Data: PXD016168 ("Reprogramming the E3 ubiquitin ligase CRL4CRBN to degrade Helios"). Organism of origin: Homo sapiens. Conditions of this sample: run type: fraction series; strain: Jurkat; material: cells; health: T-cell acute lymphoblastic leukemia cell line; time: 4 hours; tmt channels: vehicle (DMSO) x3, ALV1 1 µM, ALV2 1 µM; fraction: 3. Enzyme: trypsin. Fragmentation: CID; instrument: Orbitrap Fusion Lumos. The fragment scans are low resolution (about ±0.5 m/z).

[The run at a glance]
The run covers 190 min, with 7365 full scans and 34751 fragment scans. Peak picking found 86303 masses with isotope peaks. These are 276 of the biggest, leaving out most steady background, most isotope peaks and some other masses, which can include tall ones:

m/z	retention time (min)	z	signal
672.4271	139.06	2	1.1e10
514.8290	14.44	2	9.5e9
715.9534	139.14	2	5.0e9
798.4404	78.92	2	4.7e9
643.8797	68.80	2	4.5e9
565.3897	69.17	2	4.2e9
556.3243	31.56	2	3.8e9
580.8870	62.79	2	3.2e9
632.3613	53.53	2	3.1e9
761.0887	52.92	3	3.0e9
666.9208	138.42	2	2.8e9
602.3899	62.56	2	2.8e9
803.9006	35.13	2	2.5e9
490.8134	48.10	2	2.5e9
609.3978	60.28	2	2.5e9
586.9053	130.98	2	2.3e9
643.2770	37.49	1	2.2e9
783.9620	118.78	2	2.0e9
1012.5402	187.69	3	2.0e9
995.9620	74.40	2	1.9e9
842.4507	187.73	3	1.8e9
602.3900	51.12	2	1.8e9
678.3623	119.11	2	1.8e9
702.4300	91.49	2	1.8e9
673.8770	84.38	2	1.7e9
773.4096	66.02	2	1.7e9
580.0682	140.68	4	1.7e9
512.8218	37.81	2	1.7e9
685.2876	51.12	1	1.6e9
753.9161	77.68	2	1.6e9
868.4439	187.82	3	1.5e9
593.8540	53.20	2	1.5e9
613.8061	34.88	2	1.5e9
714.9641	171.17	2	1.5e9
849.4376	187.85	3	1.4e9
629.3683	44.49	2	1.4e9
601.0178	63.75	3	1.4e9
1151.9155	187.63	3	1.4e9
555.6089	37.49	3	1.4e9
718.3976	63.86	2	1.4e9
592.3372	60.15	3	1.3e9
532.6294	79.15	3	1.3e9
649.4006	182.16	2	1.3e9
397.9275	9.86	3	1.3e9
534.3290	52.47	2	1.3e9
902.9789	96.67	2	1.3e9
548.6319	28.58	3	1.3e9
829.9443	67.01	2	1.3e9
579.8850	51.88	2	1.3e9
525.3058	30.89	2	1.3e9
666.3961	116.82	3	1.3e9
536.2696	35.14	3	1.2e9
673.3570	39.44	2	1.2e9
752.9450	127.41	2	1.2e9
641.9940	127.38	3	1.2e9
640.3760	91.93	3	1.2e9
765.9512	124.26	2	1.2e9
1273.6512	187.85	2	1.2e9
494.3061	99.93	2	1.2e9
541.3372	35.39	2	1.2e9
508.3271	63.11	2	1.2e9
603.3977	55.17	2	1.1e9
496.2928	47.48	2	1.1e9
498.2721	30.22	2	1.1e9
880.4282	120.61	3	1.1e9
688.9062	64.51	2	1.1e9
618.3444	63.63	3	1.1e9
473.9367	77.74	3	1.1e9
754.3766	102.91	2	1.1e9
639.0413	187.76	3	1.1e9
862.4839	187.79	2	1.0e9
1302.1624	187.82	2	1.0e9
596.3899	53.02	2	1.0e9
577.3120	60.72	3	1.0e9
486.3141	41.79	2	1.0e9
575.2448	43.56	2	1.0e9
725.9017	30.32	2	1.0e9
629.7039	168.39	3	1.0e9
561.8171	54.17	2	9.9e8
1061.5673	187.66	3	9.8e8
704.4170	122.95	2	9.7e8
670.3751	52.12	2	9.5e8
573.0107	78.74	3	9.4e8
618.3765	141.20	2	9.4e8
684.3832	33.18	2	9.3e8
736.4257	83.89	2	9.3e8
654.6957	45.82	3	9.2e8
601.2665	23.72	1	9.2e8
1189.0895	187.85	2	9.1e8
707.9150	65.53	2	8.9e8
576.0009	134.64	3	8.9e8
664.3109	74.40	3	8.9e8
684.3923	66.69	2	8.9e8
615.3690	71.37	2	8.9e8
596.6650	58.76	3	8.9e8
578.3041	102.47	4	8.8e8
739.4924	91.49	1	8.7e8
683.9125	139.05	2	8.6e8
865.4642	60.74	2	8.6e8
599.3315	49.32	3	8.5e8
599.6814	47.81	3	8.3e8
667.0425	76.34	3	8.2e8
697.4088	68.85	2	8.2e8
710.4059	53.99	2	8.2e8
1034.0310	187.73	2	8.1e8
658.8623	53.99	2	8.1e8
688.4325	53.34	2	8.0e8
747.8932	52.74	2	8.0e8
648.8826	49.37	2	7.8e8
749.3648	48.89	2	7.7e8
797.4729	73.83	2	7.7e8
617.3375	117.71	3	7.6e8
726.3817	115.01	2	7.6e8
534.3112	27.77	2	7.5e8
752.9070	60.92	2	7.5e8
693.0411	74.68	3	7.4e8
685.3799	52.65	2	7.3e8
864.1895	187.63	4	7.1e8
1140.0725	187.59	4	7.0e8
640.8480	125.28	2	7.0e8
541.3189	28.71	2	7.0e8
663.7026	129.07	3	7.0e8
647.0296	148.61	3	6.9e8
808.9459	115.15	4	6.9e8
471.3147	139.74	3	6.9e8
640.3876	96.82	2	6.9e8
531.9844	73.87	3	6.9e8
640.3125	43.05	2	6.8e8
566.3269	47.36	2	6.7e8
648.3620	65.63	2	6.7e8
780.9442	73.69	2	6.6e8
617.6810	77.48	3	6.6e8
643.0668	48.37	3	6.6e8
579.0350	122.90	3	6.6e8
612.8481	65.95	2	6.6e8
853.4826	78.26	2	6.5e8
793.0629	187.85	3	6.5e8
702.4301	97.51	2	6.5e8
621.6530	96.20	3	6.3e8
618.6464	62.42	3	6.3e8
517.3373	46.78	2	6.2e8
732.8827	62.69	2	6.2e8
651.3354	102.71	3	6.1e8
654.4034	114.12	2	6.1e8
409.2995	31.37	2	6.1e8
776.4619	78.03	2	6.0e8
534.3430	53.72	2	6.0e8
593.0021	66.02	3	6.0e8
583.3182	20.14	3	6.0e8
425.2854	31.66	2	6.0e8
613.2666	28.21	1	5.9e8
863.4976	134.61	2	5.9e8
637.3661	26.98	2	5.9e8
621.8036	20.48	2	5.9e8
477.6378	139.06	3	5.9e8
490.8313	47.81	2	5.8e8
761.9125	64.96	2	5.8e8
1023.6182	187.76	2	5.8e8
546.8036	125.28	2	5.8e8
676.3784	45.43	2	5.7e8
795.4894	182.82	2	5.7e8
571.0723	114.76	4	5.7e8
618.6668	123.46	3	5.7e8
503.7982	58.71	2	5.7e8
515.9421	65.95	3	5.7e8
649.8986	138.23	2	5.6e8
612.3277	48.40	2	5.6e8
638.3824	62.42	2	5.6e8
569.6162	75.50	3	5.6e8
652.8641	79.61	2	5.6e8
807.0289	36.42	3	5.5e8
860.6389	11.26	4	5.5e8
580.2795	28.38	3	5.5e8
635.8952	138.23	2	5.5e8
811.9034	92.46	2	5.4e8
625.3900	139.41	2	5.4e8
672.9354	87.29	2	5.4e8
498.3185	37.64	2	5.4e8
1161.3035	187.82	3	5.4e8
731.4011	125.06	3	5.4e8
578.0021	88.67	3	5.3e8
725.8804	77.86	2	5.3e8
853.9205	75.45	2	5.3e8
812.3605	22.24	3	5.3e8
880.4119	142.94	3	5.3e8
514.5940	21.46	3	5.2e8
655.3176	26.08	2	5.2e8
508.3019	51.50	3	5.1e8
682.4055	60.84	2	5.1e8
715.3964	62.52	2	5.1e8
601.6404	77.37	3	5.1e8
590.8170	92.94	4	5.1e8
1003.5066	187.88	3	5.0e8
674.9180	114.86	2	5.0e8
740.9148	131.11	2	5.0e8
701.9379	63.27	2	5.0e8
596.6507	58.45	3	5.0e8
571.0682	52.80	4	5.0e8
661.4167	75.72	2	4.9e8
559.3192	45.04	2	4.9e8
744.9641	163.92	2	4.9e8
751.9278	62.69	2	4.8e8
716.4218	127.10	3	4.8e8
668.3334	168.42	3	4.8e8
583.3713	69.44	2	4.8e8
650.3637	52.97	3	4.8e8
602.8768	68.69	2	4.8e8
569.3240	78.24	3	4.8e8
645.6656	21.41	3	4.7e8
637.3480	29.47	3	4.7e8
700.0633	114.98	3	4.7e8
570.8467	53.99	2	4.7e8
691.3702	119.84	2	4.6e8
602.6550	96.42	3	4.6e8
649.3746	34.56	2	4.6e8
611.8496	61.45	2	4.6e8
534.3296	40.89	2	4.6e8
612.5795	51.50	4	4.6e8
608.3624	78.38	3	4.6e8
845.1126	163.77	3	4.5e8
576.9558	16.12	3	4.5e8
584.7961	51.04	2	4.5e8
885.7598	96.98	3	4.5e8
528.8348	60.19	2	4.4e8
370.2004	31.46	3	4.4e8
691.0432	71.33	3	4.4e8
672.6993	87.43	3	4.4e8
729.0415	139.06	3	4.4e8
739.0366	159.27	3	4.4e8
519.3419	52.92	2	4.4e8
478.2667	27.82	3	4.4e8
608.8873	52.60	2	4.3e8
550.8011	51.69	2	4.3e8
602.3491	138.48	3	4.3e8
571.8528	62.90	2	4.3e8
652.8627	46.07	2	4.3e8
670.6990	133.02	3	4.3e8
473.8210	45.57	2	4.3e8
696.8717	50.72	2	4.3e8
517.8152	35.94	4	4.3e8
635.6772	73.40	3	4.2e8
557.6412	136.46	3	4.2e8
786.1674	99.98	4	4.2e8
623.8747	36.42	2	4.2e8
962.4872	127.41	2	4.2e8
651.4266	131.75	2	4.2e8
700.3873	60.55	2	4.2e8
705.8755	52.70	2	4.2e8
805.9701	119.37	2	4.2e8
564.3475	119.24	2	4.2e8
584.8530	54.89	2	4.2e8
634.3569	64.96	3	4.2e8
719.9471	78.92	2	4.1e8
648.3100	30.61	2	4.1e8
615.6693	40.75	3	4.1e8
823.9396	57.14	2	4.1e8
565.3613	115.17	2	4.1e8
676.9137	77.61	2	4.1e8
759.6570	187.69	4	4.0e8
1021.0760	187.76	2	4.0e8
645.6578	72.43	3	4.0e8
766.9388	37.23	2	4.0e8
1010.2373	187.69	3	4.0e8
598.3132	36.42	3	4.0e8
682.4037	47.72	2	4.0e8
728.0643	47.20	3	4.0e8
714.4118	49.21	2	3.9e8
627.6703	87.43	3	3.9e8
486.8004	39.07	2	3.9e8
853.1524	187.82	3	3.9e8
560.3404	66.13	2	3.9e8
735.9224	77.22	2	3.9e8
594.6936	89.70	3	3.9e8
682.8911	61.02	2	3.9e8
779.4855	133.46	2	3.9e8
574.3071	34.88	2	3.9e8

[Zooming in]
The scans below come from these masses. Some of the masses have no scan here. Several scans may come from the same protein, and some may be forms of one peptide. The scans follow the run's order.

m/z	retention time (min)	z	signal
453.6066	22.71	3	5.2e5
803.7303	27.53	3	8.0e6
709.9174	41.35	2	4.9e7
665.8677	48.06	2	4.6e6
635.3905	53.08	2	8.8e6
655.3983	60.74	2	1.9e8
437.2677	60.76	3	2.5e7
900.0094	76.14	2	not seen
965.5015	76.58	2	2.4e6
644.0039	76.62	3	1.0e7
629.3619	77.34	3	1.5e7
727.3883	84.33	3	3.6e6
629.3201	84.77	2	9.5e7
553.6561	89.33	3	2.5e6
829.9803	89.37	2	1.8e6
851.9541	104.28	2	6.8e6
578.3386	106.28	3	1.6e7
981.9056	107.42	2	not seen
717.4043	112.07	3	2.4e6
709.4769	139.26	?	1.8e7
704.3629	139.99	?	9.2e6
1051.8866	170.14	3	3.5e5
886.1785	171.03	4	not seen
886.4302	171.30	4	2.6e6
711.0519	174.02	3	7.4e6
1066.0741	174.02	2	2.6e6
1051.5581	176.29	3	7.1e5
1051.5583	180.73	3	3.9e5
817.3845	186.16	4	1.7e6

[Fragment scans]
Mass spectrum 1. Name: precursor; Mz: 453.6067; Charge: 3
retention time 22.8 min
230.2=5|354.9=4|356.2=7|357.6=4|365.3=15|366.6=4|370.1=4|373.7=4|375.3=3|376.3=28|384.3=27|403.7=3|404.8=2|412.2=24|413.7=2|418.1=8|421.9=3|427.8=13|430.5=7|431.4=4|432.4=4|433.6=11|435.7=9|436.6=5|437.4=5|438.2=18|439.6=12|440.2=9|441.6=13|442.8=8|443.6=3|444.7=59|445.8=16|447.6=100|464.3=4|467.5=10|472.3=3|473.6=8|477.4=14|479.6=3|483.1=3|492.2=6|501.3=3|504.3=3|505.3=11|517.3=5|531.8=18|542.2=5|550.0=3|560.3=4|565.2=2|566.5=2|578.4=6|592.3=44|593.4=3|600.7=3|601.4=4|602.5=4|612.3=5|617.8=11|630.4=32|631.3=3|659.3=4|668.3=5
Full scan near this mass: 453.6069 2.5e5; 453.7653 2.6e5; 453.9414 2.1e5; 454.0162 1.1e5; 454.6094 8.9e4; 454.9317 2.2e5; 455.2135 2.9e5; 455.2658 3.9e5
Sequence: [+229.1629]-SISIHSEK[+229.1629]
How sure: high, 99%
Protein: Probable ATP-dependent RNA helicase DDX59 (DDX59, Q5T1V6)
Peak assignments:
365.3 → y4++
376.3 → y1
384.3 → b5++
412.2 → b2-H2O
427.8 → b6++
447.6 → parent-H2O+++
505.3 → y2
517.3 → b3
592.3 → y3
593.4 → y3 isotope
630.4 → b4
631.3 → b4 isotope

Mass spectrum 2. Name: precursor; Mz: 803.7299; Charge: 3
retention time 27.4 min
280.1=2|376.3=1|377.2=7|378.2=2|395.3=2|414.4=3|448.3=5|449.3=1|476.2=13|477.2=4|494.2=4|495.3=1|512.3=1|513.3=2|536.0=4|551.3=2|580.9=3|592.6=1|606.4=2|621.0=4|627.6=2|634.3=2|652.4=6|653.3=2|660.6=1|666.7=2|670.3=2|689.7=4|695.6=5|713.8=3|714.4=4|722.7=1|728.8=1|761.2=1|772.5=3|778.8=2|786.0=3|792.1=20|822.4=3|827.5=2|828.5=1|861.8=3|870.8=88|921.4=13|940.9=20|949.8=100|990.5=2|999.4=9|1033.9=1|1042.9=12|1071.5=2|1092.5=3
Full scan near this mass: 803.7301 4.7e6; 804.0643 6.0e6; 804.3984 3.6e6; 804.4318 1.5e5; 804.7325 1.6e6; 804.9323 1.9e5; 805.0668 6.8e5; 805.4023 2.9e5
Sequence: EPVSVGTPSEGEGLGADGQEHK[+229.1629]
How sure: high, 99%
Protein: SURP and G-patch domain-containing protein 2 (SUGP2, Q8IX01)
Peak assignments:
395.3 → b4-H2O
414.4 → y5++
476.2 → y12+++
494.2 → b5-H2O
495.3 → b5-H2O isotope
536.0 → y8++
580.9 → y15+++
621.0 → y10++
652.4 → b7-H2O
653.3 → b7-H2O isotope
713.8 → y12++
792.1 → b17++
827.5 → y5
828.5 → y5 isotope
870.8 → y15++
921.4 → y16++
949.8 → y17++
999.4 → y18++
1042.9 → y19++

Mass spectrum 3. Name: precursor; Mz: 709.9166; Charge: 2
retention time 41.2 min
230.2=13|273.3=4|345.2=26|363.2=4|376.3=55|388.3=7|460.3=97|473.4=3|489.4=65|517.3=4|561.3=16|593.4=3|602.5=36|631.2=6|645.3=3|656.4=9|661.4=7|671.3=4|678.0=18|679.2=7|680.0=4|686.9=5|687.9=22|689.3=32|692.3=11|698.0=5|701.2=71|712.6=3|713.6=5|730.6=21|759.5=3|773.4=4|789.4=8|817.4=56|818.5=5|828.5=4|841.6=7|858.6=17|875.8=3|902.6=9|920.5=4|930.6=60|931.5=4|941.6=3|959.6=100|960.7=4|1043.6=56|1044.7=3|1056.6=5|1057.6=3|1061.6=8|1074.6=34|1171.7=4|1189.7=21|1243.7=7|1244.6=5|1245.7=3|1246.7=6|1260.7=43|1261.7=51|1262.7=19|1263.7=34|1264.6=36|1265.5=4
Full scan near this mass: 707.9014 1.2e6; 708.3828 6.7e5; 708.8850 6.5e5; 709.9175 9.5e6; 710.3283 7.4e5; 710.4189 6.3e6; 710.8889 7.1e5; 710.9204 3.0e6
Sequence: [+229.1629]-DDTQQILK[+229.1629]
How sure: high, 99%
Protein: N-myc-interactor (NMI, Q13287)
Peak assignments:
345.2 → b1
376.3 → y1
460.3 → b2
489.4 → y2
561.3 → b3
602.5 → y3
661.4 → a4
671.3 → b4-H2O
689.3 → b4
701.2 → parent-H2O++
712.6 → y4-H2O
713.6 → y4-NH3
730.6 → y4
789.4 → a5
817.4 → b5
818.5 → b5 isotope
841.6 → y5-NH3
858.6 → y5
902.6 → a6
930.6 → b6
931.5 → b6 isotope
941.6 → y6-H2O
959.6 → y6
960.7 → y6 isotope
1043.6 → b7
1044.7 → b7 isotope
1056.6 → y7-H2O
1074.6 → y7

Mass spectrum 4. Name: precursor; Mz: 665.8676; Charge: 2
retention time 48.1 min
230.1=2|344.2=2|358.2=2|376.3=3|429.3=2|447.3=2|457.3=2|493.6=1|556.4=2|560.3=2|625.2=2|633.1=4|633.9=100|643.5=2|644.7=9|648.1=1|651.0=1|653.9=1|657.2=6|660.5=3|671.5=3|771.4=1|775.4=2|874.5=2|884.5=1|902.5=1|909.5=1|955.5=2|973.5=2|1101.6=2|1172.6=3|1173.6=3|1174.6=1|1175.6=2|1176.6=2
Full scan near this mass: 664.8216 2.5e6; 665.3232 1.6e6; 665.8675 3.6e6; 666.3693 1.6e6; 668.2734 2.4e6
Sequence: [+229.1629]-QAMTFM[+15.9949]K[+229.1629]
How sure: fairly high, 90%
Protein: Intron Large complex component GCFC2 (GCFC2, P16383)
Peak assignments:
376.3 → y1
429.3 → b2
643.5 → b4-H2O
973.5 → y6

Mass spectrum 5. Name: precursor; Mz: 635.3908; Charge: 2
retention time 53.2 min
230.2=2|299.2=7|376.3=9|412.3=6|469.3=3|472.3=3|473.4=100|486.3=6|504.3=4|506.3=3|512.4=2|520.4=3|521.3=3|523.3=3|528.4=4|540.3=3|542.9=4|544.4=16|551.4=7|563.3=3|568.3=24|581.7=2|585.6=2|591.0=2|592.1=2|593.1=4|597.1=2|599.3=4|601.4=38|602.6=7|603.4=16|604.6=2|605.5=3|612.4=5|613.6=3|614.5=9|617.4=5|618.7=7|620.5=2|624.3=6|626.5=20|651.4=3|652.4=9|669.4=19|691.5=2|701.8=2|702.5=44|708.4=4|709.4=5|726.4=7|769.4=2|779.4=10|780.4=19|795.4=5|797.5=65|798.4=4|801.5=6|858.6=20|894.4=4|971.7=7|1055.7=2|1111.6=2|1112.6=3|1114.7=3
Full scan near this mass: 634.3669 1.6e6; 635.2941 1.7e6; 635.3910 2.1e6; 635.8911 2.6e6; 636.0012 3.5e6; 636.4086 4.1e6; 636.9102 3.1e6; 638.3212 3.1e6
Sequence: NALLGVTGAPK[+229.1629]
How sure: high, 99%
Protein: Deubiquitinating protein VCPIP1 (VCPIP1, Q96JH7)
Peak assignments:
299.2 → b3
376.3 → y1
412.3 → b4
469.3 → b5
473.4 → y2
486.3 → y8++
542.9 → y9++
544.4 → y3
551.4 → b6-NH3
568.3 → b6
601.4 → y4
602.6 → y4 isotope
626.5 → parent-H2O++
651.4 → b7-H2O
652.4 → b7-NH3
669.4 → b7
702.5 → y5
708.4 → b8-H2O
709.4 → b8-NH3
726.4 → b8
769.4 → a9
779.4 → b9-H2O
780.4 → b9-NH3
797.5 → b9
798.4 → b9 isotope
801.5 → y6
858.6 → y7
894.4 → b10
971.7 → y8

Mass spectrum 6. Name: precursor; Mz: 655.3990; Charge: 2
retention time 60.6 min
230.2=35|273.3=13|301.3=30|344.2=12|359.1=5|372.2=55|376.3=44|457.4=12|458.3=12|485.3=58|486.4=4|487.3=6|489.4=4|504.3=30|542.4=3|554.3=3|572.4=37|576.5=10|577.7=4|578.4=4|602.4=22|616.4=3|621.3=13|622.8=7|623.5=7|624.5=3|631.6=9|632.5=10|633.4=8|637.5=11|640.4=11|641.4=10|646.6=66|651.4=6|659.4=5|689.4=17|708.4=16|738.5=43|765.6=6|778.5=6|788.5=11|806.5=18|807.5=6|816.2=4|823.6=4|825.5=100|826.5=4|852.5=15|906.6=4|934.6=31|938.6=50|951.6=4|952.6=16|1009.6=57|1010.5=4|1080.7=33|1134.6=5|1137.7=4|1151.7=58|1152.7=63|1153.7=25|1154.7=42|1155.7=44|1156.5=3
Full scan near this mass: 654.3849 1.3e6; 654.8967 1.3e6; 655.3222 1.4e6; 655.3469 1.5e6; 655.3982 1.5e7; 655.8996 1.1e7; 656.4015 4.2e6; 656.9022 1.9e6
Sequence: [+229.1629]-AALSSFQK[+229.1629]
How sure: high, 99%
Protein: COP9 signalosome complex subunit 2 (COPS2, P61201)
Peak assignments:
273.3 → a1
301.3 → b1
344.2 → a2
372.2 → b2
376.3 → y1
457.4 → a3
485.3 → b3
487.3 → y2-NH3
504.3 → y2
554.3 → b4-H2O
572.4 → b4
646.6 → parent-H2O++
651.4 → y3
659.4 → b5
738.5 → y4
778.5 → a6
788.5 → b6-H2O
806.5 → b6
825.5 → y5
826.5 → y5 isotope
906.6 → a7
934.6 → b7
938.6 → y6
1009.6 → y7
1010.5 → y7 isotope

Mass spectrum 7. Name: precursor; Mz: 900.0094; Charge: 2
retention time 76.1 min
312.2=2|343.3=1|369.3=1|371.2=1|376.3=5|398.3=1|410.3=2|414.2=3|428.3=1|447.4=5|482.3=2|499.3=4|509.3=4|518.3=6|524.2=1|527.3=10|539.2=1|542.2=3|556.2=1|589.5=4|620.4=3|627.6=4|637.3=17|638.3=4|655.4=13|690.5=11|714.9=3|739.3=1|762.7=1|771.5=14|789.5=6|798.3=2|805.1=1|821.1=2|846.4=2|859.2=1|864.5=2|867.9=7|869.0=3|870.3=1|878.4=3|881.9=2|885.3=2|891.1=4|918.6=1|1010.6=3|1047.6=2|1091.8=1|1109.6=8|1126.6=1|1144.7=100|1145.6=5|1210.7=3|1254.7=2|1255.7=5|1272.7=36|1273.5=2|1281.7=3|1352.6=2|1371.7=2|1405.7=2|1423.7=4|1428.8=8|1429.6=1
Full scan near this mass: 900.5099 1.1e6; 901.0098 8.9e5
Sequence: TGVIGVQPEEVTAAAK[+229.1629]
How sure: high, 99%
Protein: Deubiquitinating protein VCPIP1 (VCPIP1, Q96JH7)
Peak assignments:
376.3 → y1
410.3 → b5-H2O
428.3 → b5
447.4 → y2
499.3 → a6
509.3 → b6-H2O
518.3 → y3
527.3 → b6
589.5 → y4
637.3 → b7-H2O or y10++
655.4 → b7
690.5 → y5
714.9 → y12++
771.5 → y6-H2O or y13++
789.5 → y6
821.1 → y14++
891.1 → parent-H2O++
918.6 → y7
1010.6 → b10
1109.6 → b11
1144.7 → y9
1145.6 → y9 isotope
1210.7 → b12
1255.7 → y10-NH3
1272.7 → y10
1273.5 → y10 isotope
1281.7 → b13
1352.6 → b14
1371.7 → y11
1423.7 → b15
1428.8 → y12
1429.6 → y12 isotope

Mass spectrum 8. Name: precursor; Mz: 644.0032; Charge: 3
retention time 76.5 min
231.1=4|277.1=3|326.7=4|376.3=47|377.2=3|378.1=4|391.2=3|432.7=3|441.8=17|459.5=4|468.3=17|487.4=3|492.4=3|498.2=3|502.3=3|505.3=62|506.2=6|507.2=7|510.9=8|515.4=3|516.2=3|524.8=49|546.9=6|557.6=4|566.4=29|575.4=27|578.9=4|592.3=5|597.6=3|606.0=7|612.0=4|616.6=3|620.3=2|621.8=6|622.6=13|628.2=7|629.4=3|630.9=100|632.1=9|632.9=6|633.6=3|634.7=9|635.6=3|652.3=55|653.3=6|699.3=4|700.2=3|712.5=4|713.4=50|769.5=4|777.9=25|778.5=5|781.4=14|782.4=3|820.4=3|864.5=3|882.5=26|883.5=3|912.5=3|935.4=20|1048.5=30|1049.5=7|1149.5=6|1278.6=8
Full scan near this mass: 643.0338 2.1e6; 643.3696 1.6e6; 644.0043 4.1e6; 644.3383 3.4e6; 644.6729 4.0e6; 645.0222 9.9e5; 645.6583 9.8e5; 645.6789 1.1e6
Sequence: [+229.1629]-AYQNNDITEFEK[+229.1629]
How sure: high, 99%
Protein: COP9 signalosome complex subunit 2 (COPS2, P61201)
Peak assignments:
326.7 → y3++
376.3 → y1
377.2 → y1 isotope
391.2 → y4++
441.8 → y5++
468.3 → b6++
498.2 → y6++
505.3 → y2
506.2 → y2 isotope
524.8 → b7++
566.4 → b8-H2O++
575.4 → b8++ or b3-NH3
592.3 → b3
630.9 → b9-H2O++
652.3 → y3
653.3 → y3 isotope
713.4 → b10++
777.9 → b11++
781.4 → y4
782.4 → y4 isotope
820.4 → b5
864.5 → y5-H2O
882.5 → y5
883.5 → y5 isotope
935.4 → b6
1048.5 → b7
1049.5 → b7 isotope
1149.5 → b8
1278.6 → b9

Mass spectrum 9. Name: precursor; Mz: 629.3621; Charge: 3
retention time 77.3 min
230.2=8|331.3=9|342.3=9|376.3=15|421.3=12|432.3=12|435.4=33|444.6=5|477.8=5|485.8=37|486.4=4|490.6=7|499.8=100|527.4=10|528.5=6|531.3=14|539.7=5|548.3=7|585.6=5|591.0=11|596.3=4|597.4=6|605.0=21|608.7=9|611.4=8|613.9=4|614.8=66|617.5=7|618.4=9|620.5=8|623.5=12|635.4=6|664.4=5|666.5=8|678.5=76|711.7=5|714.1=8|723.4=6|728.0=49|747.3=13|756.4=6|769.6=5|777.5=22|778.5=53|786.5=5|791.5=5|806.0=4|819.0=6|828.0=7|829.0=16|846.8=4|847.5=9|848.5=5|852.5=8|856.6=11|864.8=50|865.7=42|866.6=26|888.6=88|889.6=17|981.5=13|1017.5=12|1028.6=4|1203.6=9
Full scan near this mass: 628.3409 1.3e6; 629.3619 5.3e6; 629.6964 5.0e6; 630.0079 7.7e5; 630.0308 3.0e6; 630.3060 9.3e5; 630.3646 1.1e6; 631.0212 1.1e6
Sequence: [+229.1629]-TPVRGEEPIFVVTGR
How sure: high, 99%
Protein: RNA-binding E3 ubiquitin-protein ligase MEX3C (MEX3C, Q5U5Q3)
Peak assignments:
331.3 → b1
342.3 → b4++
432.3 → y4
435.4 → b6++
499.8 → b7++
527.4 → b3
531.3 → y5
548.3 → b8++
605.0 → b9++
623.5 → parent-H2O+++
666.5 → b4-NH3
678.5 → y6 or b10++
723.4 → b5-NH3
728.0 → b11++
777.5 → b12++
778.5 → y14++
791.5 → y7
819.0 → b13-H2O++
828.0 → b13++
847.5 → b14-H2O++
852.5 → b6-NH3
856.6 → b14++
888.6 → y8
889.6 → y8 isotope
981.5 → b7-NH3
1017.5 → y9
1203.6 → y11

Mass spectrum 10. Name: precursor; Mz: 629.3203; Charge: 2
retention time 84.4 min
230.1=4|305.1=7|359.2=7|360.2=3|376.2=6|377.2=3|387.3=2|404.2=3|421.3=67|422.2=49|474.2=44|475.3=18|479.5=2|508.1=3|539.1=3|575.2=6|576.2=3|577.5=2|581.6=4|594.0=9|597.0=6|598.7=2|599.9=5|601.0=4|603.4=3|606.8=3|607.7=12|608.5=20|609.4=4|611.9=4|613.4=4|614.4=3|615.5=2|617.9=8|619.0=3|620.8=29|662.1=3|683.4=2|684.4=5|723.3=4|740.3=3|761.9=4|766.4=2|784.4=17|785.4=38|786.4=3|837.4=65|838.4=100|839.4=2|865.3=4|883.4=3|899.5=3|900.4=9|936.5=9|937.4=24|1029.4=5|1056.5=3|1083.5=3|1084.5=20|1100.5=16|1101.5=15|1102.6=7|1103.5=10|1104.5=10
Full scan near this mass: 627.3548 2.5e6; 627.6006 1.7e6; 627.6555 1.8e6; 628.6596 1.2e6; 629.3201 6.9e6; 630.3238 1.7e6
Sequence: [+229.1629]-EDTFDVFR
How sure: high, 99%
Protein: SURP and G-patch domain-containing protein 2 (SUGP2, Q8IX01)
Peak assignments:
305.1 → y2-NH3
359.2 → b1
404.2 → y3-NH3
421.3 → y3
474.2 → b2
475.3 → b2 isotope
575.2 → b3
683.4 → y5
766.4 → y6-H2O
784.4 → y6
837.4 → b5
899.5 → y7
936.5 → b6
1083.5 → b7

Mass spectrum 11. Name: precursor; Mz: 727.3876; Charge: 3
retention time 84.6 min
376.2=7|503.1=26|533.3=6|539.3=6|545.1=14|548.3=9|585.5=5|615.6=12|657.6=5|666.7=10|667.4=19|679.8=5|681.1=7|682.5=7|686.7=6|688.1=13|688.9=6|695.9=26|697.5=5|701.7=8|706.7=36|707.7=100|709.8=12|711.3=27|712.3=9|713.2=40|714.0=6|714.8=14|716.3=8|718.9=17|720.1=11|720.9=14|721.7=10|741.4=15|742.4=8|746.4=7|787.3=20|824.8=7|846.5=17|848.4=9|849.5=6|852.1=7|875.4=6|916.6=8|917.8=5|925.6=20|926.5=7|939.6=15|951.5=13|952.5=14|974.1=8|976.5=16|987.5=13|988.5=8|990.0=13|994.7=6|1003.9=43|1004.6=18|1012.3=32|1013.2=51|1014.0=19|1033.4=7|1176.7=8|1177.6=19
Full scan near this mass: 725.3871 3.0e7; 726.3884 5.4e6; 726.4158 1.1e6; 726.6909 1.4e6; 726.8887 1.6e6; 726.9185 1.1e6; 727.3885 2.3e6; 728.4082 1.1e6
Sequence: [+229.1629]-TTTWERPQPLPPGWER
How sure: high, 99%
Protein: NEDD4-like E3 ubiquitin-protein ligase WWP1 (WWP1, Q9H0M0)
Peak assignments:
503.1 → b6++
533.3 → b3
615.6 → b8++
666.7 → y11++
741.4 → y6
742.4 → y6 isotope
848.4 → b5
849.5 → b5 isotope
916.6 → y15-H2O++
925.6 → y15++
951.5 → y8
976.5 → a6
987.5 → b6-NH3
988.5 → b6-NH3 isotope
994.7 → b15-H2O++
1003.9 → b15++
1176.7 → y10

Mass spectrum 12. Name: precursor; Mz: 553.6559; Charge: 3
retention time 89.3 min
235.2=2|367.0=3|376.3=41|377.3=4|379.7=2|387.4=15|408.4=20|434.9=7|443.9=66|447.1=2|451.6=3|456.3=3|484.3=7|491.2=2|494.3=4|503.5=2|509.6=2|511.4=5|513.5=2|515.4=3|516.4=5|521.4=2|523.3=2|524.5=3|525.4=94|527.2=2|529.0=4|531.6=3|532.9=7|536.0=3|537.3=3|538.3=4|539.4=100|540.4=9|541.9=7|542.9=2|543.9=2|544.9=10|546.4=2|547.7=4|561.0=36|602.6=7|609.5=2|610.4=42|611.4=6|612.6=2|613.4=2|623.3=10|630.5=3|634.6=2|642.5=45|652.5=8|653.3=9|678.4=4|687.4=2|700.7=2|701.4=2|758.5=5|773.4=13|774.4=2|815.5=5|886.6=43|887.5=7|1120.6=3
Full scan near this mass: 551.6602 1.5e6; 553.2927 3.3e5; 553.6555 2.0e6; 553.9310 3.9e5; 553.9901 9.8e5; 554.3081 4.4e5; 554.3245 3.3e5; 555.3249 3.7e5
Sequence: [+229.1629]-LSTVGAGAYAYK[+229.1629]
How sure: high, 99%
Protein: Apoptosis-inducing factor 1, mitochondrial (AIFM1, O95831)
Peak assignments:
376.3 → y1
377.3 → y1 isotope
379.7 → b6++
387.4 → y4++
408.4 → b7++
443.9 → b8++
515.4 → y8++
521.4 → y2-H2O
525.4 → b9++
539.4 → y2
540.4 → y2 isotope
561.0 → b10++
610.4 → y3
611.4 → y3 isotope
630.5 → b4
642.5 → b11++
687.4 → b5
758.5 → b6
773.4 → y4
774.4 → y4 isotope
815.5 → b7
886.6 → b8
887.5 → b8 isotope
1120.6 → b10

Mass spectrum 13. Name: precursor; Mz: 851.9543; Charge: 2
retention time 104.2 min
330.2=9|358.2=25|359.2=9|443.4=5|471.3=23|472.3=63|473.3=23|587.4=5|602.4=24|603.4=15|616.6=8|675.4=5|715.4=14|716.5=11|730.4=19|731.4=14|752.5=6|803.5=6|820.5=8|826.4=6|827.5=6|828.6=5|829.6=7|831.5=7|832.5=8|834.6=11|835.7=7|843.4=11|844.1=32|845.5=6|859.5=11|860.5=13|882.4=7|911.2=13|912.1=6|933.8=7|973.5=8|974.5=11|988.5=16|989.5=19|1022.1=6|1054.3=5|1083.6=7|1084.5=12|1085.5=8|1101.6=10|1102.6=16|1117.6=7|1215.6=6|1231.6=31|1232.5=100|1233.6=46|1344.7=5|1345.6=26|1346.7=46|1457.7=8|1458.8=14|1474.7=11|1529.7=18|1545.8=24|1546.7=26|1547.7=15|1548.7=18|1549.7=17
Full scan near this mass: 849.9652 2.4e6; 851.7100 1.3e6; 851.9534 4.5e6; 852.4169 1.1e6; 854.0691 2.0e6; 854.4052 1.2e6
Sequence: [+229.1629]-QLMQEEQDLLAR
How sure: high, 99%
Protein: Trichoplein keratin filament-binding protein (TCHP, Q9BT92)
Peak assignments:
330.2 → a1
358.2 → b1
359.2 → y3
443.4 → a2
471.3 → b2
472.3 → y4
473.3 → y4 isotope
587.4 → y5
602.4 → b3
715.4 → y6
730.4 → b4
826.4 → y7-H2O
831.5 → a5
859.5 → b5
973.5 → y8
988.5 → b6
1083.6 → y9-H2O
1084.5 → y9-NH3
1085.5 → y9-NH3 isotope
1101.6 → y9
1215.6 → y10-NH3
1231.6 → b8
1232.5 → y10
1233.6 → y10 isotope
1344.7 → b9
1345.6 → y11
1457.7 → b10

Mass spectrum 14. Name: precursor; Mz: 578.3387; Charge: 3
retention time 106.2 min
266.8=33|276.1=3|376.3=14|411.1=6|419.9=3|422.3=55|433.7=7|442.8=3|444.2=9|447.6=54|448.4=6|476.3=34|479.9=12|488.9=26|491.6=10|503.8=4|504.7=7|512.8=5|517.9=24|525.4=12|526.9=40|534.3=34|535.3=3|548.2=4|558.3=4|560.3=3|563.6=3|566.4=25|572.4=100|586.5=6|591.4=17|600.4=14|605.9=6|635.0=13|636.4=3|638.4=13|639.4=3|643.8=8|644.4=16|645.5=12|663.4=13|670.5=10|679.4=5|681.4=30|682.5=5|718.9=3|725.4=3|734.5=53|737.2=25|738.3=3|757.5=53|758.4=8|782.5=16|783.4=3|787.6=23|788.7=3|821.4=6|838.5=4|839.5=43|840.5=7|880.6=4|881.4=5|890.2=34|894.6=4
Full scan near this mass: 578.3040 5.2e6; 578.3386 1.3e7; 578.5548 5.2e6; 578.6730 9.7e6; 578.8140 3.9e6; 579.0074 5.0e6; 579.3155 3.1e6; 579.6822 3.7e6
Sequence: [+229.1629]-VDSLLHGTFSAK[+229.1629]
How sure: high, 99%
Protein: tRNA (adenine(58)-N(1))-methyltransferase non-catalytic subunit TRM6 (TRMT6, Q9UJA5)
Peak assignments:
376.3 → y1
444.2 → b2
447.6 → b6++
476.3 → b7++
479.9 → y7-H2O++
488.9 → y7++
517.9 → b8-H2O++
526.9 → b8++
534.3 → y3
535.3 → y3 isotope
572.4 → parent-H2O+++
591.4 → b9-H2O++
600.4 → b9++
635.0 → b10-H2O++
644.4 → b4
663.4 → y4-H2O
670.5 → b11-H2O++
679.4 → b11++
681.4 → y4
682.5 → y4 isotope
757.5 → b5
758.4 → b5 isotope
782.5 → y5
783.4 → y5 isotope
839.5 → y6
840.5 → y6 isotope
894.6 → b6

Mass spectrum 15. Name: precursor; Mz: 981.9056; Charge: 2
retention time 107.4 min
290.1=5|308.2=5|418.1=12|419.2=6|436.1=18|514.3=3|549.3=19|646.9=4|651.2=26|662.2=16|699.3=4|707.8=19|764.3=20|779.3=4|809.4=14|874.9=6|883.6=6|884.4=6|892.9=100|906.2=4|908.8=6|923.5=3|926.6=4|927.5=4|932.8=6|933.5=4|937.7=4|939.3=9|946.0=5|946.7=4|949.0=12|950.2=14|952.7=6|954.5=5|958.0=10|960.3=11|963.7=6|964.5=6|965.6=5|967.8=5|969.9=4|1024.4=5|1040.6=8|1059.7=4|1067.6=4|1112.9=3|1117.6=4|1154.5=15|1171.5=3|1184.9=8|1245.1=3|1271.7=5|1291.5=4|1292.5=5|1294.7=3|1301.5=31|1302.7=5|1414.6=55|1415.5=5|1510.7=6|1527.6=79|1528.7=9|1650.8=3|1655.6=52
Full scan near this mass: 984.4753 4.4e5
Sequence: [+229.1629]-C[+57.0215]NC[+57.0215]DC[+57.0215]TNFLLQEC[+57.0215]
How sure: high, 99%
Protein: Mediator of RNA polymerase II transcription subunit 24 (MED24, O75448)
Peak assignments:
290.1 → y2-H2O
308.2 → y2
418.1 → y3-H2O
436.1 → y3
549.3 → y4
662.2 → y5
779.3 → b4
809.4 → y6
923.5 → y7
939.3 → b5
1024.4 → y8
1154.5 → b7
1301.5 → b8
1414.6 → b9
1415.5 → b9 isotope
1510.7 → b10-NH3
1527.6 → b10
1528.7 → b10 isotope
1655.6 → b11

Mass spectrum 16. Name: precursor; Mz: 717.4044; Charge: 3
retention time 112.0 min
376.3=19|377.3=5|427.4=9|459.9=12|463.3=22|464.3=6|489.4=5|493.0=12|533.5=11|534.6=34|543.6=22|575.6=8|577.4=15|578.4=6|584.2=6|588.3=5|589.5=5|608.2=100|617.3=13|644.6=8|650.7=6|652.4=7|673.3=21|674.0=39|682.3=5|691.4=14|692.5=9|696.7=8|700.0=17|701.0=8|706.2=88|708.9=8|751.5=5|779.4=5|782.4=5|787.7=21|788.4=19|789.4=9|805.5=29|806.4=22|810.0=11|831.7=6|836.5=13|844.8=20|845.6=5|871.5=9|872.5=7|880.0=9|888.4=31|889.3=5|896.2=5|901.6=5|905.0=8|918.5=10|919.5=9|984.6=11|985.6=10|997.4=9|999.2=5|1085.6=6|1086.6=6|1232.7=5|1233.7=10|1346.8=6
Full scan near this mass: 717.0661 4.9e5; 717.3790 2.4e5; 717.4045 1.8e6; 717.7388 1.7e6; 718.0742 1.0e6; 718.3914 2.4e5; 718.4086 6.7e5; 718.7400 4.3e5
Sequence: [+229.1629]-LGQNGTAITFINNNSK[+229.1629]
How sure: high, 99%
Protein: Probable ATP-dependent RNA helicase DDX59 (DDX59, Q5T1V6)
Peak assignments:
376.3 → y1
377.3 → y1 isotope
459.9 → y6++
463.3 → y2
464.3 → y2 isotope
493.0 → b8++
533.5 → y7++
534.6 → b9-H2O++
543.6 → b9++
577.4 → y3
578.4 → y3 isotope
608.2 → b10-H2O++
617.3 → b10++
673.3 → b11++ or y4-H2O
682.3 → b5-NH3
691.4 → y4
782.4 → b6-H2O
787.7 → b13++
788.4 → y5-NH3
789.4 → y5-NH3 isotope
805.5 → y5
844.8 → b14++
871.5 → b7
888.4 → b15++
901.6 → y6-NH3
918.5 → y6
984.6 → b8
1085.6 → b9
1232.7 → b10

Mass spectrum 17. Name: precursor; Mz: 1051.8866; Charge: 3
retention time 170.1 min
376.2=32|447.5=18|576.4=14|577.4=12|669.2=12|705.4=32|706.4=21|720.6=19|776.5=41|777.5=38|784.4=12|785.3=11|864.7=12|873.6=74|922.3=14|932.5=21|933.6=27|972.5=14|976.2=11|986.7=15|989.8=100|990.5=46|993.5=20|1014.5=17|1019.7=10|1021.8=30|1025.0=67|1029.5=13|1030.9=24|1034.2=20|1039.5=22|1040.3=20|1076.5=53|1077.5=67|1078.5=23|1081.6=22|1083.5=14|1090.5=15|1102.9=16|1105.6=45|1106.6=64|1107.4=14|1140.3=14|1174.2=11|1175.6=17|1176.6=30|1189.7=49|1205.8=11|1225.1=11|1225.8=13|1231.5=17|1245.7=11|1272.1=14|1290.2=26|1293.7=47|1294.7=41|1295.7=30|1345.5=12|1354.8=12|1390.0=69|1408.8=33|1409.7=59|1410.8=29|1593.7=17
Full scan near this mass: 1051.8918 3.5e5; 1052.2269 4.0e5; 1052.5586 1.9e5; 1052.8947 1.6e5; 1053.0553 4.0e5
Sequence: [+229.1629]-TIYISGQIGMDPSSGQ[+0.9840]LVSGGVAEEAK[+229.1629]
How sure: medium, 70%
Alternatives: [+229.1629]-TIYISGQ[+0.9840]IGMDPSSGQLVSGGVAEEAK[+229.1629], very low, 15%
These differ only in where the modification sits.
Protein: 2-iminobutanoate/2-iminopropanoate deaminase (RIDA, P52758)
Peak assignments (best match):
376.2 → y1
576.4 → y3
705.4 → y4
720.6 → b4
776.5 → y5
864.7 → y16-H2O++ or b6
873.6 → y16++
932.5 → y7
933.6 → b16++
972.5 → y8-NH3
989.8 → b17++
1025.0 → y19++
1039.5 → b18++
1076.5 → y9
1081.6 → y20++
1083.5 → b19++
1105.6 → b8
1140.3 → b21++
1174.2 → y22++
1175.6 → y10
1189.7 → b22++
1225.1 → b23++
1293.7 → b10
1294.7 → b10 isotope
1390.0 → b26++
1408.8 → b11

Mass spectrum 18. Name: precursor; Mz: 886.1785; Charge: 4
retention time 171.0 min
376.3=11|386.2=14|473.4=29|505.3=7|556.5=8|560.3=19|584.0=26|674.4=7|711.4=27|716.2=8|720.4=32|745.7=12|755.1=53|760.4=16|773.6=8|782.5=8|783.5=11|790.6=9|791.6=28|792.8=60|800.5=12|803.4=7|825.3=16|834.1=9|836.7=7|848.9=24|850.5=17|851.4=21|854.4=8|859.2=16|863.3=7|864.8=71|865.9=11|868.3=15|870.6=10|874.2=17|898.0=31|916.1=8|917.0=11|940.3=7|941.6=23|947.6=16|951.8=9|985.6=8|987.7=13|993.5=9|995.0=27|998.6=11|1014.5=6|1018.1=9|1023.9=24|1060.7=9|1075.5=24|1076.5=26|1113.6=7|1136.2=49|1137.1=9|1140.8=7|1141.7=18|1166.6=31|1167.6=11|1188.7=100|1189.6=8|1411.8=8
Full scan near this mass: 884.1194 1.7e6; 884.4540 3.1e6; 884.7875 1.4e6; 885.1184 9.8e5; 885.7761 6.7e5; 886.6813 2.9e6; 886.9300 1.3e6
Sequence: [+229.1629]-GASQFMGNVYHPPTYHDMLPAFMC[+57.0215]SPK[+229.1629]
How sure: high, 99%
Protein: Protein PRRC2B (PRRC2B, Q5JSZ5)
Peak assignments:
376.3 → y1
473.4 → y2
560.3 → y3
584.0 → y8++
711.4 → b11++ or b17+++
720.4 → y4 or b5
755.1 → b18+++
792.8 → b19+++
825.3 → b20+++
848.9 → b21+++
851.4 → y5 or b6
859.2 → b14++
898.0 → y21+++ or b22+++
941.6 → y22+++ or b23+++
995.0 → b24+++
998.6 → y6
1023.9 → b25+++
1166.6 → y8
1167.6 → y8 isotope
1188.7 → b19++

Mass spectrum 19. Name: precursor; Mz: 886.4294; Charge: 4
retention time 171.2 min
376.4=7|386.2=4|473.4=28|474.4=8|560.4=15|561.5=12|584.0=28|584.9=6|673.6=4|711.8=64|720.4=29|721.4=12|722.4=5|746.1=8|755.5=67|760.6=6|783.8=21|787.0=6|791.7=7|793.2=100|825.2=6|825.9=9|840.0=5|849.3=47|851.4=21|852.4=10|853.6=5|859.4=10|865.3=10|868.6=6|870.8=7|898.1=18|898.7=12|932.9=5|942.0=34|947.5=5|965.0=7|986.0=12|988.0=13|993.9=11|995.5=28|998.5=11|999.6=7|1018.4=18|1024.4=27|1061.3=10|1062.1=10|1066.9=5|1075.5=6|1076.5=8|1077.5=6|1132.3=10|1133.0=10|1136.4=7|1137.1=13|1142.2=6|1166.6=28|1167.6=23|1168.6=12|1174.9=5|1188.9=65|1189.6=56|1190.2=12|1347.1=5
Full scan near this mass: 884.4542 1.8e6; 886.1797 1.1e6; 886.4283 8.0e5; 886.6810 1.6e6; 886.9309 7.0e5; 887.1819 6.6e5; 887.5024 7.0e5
Compared with scan 18, the neutral mass is about 1.00 Da heavier. The peaks in common include scan 18's b21+++, b25+++, y1, y2, y3, y6, y8 and y8++.
Sequence: [+229.1629]-GASQ[+0.9840]FMGNVYHPPTYHDMLPAFMC[+57.0215]SPK[+229.1629]
How sure: medium, 75%
Alternatives: [+229.1629]-GASQFMGN[+0.9840]VYHPPTYHDMLPAFMC[+57.0215]SPK[+229.1629], very low, 10%; [+229.1629]-GASQFMGNVYHPPTYHDMLPAFMC[+57.0215]SPK[+229.1629] via the M+1 peak, very low, 5%
Deamidation and a 13C precursor both add about 1 Da.
Protein: Protein PRRC2B (PRRC2B, Q5JSZ5)
Peak assignments (best match):
376.4 → y1
473.4 → y2
474.4 → y2 isotope
560.4 → y3
584.0 → y8++
711.8 → b11++ or b17+++
720.4 → y4
755.5 → b18+++
760.6 → b12++
793.2 → b19+++
849.3 → b21+++
851.4 → y5
859.4 → b14++
898.1 → y21+++ or b22+++
942.0 → b23+++
995.5 → a8 or b24+++
998.5 → y6
999.6 → y6 isotope
1024.4 → b25+++
1061.3 → y16++
1066.9 → b17++
1166.6 → y8
1167.6 → y8 isotope
1188.9 → b19++

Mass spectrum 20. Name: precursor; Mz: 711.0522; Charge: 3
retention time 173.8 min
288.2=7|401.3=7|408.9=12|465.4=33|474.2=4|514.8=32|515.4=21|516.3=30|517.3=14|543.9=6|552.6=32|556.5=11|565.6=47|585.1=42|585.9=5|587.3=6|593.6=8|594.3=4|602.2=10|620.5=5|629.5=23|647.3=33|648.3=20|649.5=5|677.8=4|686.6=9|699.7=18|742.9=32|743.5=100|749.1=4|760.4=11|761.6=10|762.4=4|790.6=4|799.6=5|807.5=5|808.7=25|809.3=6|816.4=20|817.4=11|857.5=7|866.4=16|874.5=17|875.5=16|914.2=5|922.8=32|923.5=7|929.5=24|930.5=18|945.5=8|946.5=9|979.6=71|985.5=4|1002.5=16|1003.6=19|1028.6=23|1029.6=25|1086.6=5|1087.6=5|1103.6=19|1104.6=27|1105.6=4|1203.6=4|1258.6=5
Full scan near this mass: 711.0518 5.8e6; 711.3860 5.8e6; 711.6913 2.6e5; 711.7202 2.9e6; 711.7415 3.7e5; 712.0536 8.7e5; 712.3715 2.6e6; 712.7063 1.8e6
Sequence: [+229.1629]-QTQNDLVTGANLMDIIR
How sure: high, 99%
Protein: Probable ATP-dependent RNA helicase DDX59 (DDX59, Q5T1V6)
Peak assignments:
288.2 → y2
401.3 → y3
408.9 → b5++
465.4 → b6++
514.8 → b7++
516.3 → y4
517.3 → y4 isotope
552.6 → y10++
556.5 → b8-H2O++
565.6 → b8++
585.1 → b9-H2O++
587.3 → b3
602.2 → y11++
620.5 → b10-H2O++
629.5 → b10++
647.3 → y5
686.6 → b11++
742.9 → b12++
760.4 → y6
808.7 → b13++
816.4 → b5
817.4 → b5 isotope
866.4 → b14++
874.5 → y7
922.8 → b15++
929.5 → b6
930.5 → b6 isotope
945.5 → y8
985.5 → y9-NH3
1002.5 → y9
1028.6 → b7
1086.6 → y10-NH3
1103.6 → y10

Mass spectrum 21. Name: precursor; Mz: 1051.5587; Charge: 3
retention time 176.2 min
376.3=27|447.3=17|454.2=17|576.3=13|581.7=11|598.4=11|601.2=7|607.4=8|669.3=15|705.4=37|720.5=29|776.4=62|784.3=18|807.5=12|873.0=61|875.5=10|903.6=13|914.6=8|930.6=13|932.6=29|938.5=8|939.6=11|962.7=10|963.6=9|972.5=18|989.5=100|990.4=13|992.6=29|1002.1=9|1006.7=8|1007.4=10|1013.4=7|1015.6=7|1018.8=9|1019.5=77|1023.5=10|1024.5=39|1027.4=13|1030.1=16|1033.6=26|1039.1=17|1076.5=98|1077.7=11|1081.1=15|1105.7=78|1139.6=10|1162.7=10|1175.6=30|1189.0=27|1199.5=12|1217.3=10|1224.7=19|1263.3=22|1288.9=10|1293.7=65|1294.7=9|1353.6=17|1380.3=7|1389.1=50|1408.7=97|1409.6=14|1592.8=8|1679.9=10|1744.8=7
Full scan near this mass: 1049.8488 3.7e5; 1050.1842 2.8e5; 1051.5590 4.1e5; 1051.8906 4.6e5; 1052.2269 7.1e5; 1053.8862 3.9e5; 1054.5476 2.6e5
Sequence: [+229.1629]-TIYISGQIGMDPSSGQLVSGGVAEEAK[+229.1629]
How sure: high, 99%
Protein: 2-iminobutanoate/2-iminopropanoate deaminase (RIDA, P52758)
Peak assignments:
376.3 → y1
447.3 → y2
576.3 → y3
607.4 → b3
705.4 → y4
720.5 → b4
776.4 → y5
807.5 → b5
873.0 → y16++
875.5 → y6
914.6 → y7-H2O
930.6 → y17++
932.6 → y7
972.5 → y8-NH3
989.5 → y8
990.4 → y8 isotope
992.6 → b7
1015.6 → y19-H2O++
1024.5 → y19++
1030.1 → b18-H2O++
1039.1 → b18++
1076.5 → y9
1081.1 → y20++
1105.7 → b8
1139.6 → b21++
1162.7 → b9
1175.6 → y10
1189.0 → b22++
1217.3 → y23++
1224.7 → b23++
1288.9 → y11
1293.7 → b10
1294.7 → b10 isotope
1353.6 → b25++
1380.3 → b26-H2O++
1389.1 → b26++
1408.7 → b11
1409.6 → b11 isotope
1592.8 → b13
1679.9 → b14
1744.8 → y16

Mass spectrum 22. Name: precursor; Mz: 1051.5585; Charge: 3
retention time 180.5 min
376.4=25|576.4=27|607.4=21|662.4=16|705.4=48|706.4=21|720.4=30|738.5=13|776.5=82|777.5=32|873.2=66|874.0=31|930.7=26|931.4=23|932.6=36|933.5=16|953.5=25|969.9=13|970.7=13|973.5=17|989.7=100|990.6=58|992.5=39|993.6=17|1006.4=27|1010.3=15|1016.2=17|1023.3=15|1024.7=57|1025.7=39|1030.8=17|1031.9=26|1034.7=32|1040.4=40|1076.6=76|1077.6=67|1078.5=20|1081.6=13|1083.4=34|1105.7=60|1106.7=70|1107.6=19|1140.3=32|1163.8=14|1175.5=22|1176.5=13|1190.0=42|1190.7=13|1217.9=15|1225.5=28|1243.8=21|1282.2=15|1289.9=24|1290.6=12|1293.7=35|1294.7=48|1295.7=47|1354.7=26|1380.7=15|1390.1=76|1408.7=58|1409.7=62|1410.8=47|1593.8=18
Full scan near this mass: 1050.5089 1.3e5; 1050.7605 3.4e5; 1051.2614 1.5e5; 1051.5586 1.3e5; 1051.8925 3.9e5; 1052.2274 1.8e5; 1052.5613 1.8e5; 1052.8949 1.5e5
The same precursor as scan 21, but 4 min later. The peaks in common include scan 21's y3, y4, y5, y7, y9, y16++, y17++ and y19++.
Sequence: [+229.1629]-TIYISGQIGMDPSSGQLVSGGVAEEAK[+229.1629]
How sure: high, 99%
Protein: 2-iminobutanoate/2-iminopropanoate deaminase (RIDA, P52758)
Peak assignments:
376.4 → y1
576.4 → y3
607.4 → b3
705.4 → y4
706.4 → y4 isotope
720.4 → b4
776.5 → y5
777.5 → y5 isotope
873.2 → y16++
930.7 → y17++
932.6 → y7
933.5 → y7 isotope
989.7 → b17++
992.5 → b7
993.6 → b7 isotope
1024.7 → y19++
1076.6 → y9
1105.7 → b8
1293.7 → b10
1408.7 → b11
1409.7 → b11 isotope

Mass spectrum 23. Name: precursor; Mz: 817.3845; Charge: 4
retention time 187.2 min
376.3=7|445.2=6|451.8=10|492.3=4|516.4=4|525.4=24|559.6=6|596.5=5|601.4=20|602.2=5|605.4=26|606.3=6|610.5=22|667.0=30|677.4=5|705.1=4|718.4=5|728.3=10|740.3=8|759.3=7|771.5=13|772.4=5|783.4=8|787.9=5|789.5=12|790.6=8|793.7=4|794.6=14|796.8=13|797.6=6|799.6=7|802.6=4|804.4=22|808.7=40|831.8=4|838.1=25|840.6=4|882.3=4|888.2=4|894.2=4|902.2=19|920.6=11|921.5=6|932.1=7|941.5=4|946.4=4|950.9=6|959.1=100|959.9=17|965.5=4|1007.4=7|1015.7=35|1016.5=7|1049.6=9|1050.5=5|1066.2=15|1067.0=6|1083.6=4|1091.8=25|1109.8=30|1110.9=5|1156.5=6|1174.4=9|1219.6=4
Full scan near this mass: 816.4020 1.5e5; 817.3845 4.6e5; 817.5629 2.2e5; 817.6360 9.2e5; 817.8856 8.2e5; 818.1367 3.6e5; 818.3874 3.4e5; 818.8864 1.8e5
Sequence: [+229.1629]-FDIPSMESTLNQSAMMETLYSDPHHR
How sure: high, 99%
Protein: Centrosomal protein of 85 kDa (CEP85, Q6P2H3)
Peak assignments:
492.3 → b2
525.4 → b7++
605.4 → b3
606.3 → b3 isotope
740.3 → y19+++
771.5 → b5-H2O
772.4 → b5-H2O isotope
789.5 → b5
794.6 → y13++
838.1 → y14++
840.6 → b13++
902.2 → y15++
920.6 → b6
921.5 → b6 isotope
941.5 → b15++
959.1 → y16++
1015.7 → y17++
1049.6 → b7
1050.5 → b7 isotope
1066.2 → y18++
1109.8 → y19++
1174.4 → y20++
1219.6 → b9-H2O

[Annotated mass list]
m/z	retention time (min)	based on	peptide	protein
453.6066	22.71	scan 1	[+229.1629]-SISIHSEK[+229.1629]	DDX59
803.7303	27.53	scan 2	EPVSVGTPSEGEGLGADGQEHK[+229.1629]	SUGP2
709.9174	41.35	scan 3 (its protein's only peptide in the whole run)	[+229.1629]-DDTQQILK[+229.1629]	NMI (rests on one peptide)
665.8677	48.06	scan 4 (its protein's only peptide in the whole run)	[+229.1629]-QAMTFM[+15.9949]K[+229.1629]	GCFC2 (rests on one peptide)
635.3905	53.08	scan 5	NALLGVTGAPK[+229.1629]	VCPIP1
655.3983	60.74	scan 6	[+229.1629]-AALSSFQK[+229.1629]	COPS2
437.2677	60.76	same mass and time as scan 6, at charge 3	[+229.1629]-AALSSFQK[+229.1629]	COPS2
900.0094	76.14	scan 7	TGVIGVQPEEVTAAAK[+229.1629]	VCPIP1
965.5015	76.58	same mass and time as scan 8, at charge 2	[+229.1629]-AYQNNDITEFEK[+229.1629]	COPS2
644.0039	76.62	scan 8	[+229.1629]-AYQNNDITEFEK[+229.1629]	COPS2
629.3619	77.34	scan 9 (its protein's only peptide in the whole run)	[+229.1629]-TPVRGEEPIFVVTGR	MEX3C (rests on one peptide)
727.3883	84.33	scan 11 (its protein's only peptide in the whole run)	[+229.1629]-TTTWERPQPLPPGWER	WWP1 (rests on one peptide)
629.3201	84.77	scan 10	[+229.1629]-EDTFDVFR	SUGP2
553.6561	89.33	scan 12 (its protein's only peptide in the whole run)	[+229.1629]-LSTVGAGAYAYK[+229.1629]	AIFM1 (rests on one peptide)
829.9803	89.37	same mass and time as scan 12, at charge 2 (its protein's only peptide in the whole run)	[+229.1629]-LSTVGAGAYAYK[+229.1629]	AIFM1 (rests on one peptide)
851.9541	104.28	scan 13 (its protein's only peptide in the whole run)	[+229.1629]-QLMQEEQDLLAR	TCHP (rests on one peptide)
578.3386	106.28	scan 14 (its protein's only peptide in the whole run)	[+229.1629]-VDSLLHGTFSAK[+229.1629]	TRMT6 (rests on one peptide)
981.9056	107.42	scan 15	[+229.1629]-C[+57.0215]NC[+57.0215]DC[+57.0215]TNFLLQEC[+57.0215]	MED24
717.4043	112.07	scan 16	[+229.1629]-LGQNGTAITFINNNSK[+229.1629]	DDX59
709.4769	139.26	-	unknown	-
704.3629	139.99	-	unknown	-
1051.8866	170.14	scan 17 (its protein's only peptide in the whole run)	[+229.1629]-TIYISGQIGMDPSSGQ[+0.9840]LVSGGVAEEAK[+229.1629] (site uncertain)	RIDA (rests on one peptide)
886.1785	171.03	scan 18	[+229.1629]-GASQFMGNVYHPPTYHDMLPAFMC[+57.0215]SPK[+229.1629]	PRRC2B
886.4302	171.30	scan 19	[+229.1629]-GASQ[+0.9840]FMGNVYHPPTYHDMLPAFMC[+57.0215]SPK[+229.1629] (uncertain)	PRRC2B
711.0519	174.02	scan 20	[+229.1629]-QTQNDLVTGANLMDIIR	DDX59
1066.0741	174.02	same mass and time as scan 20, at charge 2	[+229.1629]-QTQNDLVTGANLMDIIR	DDX59
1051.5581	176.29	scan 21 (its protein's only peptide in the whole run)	[+229.1629]-TIYISGQIGMDPSSGQLVSGGVAEEAK[+229.1629]	RIDA (rests on one peptide)
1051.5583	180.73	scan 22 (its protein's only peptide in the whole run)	[+229.1629]-TIYISGQIGMDPSSGQLVSGGVAEEAK[+229.1629]	RIDA (rests on one peptide)
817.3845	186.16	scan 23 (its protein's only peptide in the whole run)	[+229.1629]-FDIPSMESTLNQSAMMETLYSDPHHR	CEP85 (rests on one peptide)

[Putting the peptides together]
- Scans 1, 16 and 20: 3 peptides of Probable ATP-dependent RNA helicase DDX59 (DDX59, Q5T1V6). These scans cover residues 472-479, 539-554 and 594-610 of its 619 residues.
- Scans 2 and 10: 2 peptides of SURP and G-patch domain-containing protein 2 (SUGP2, Q8IX01). These scans cover residues 1039-1068 of its 1082 residues.
- Scans 5 and 7: 2 peptides of Deubiquitinating protein VCPIP1 (VCPIP1, Q96JH7). These scans cover residues 101-111 and 443-458 of its 1222 residues.
- Scans 6 and 8: 2 peptides of COP9 signalosome complex subunit 2 (COPS2, P61201). These scans cover residues 49-56 and 317-328 of its 443 residues.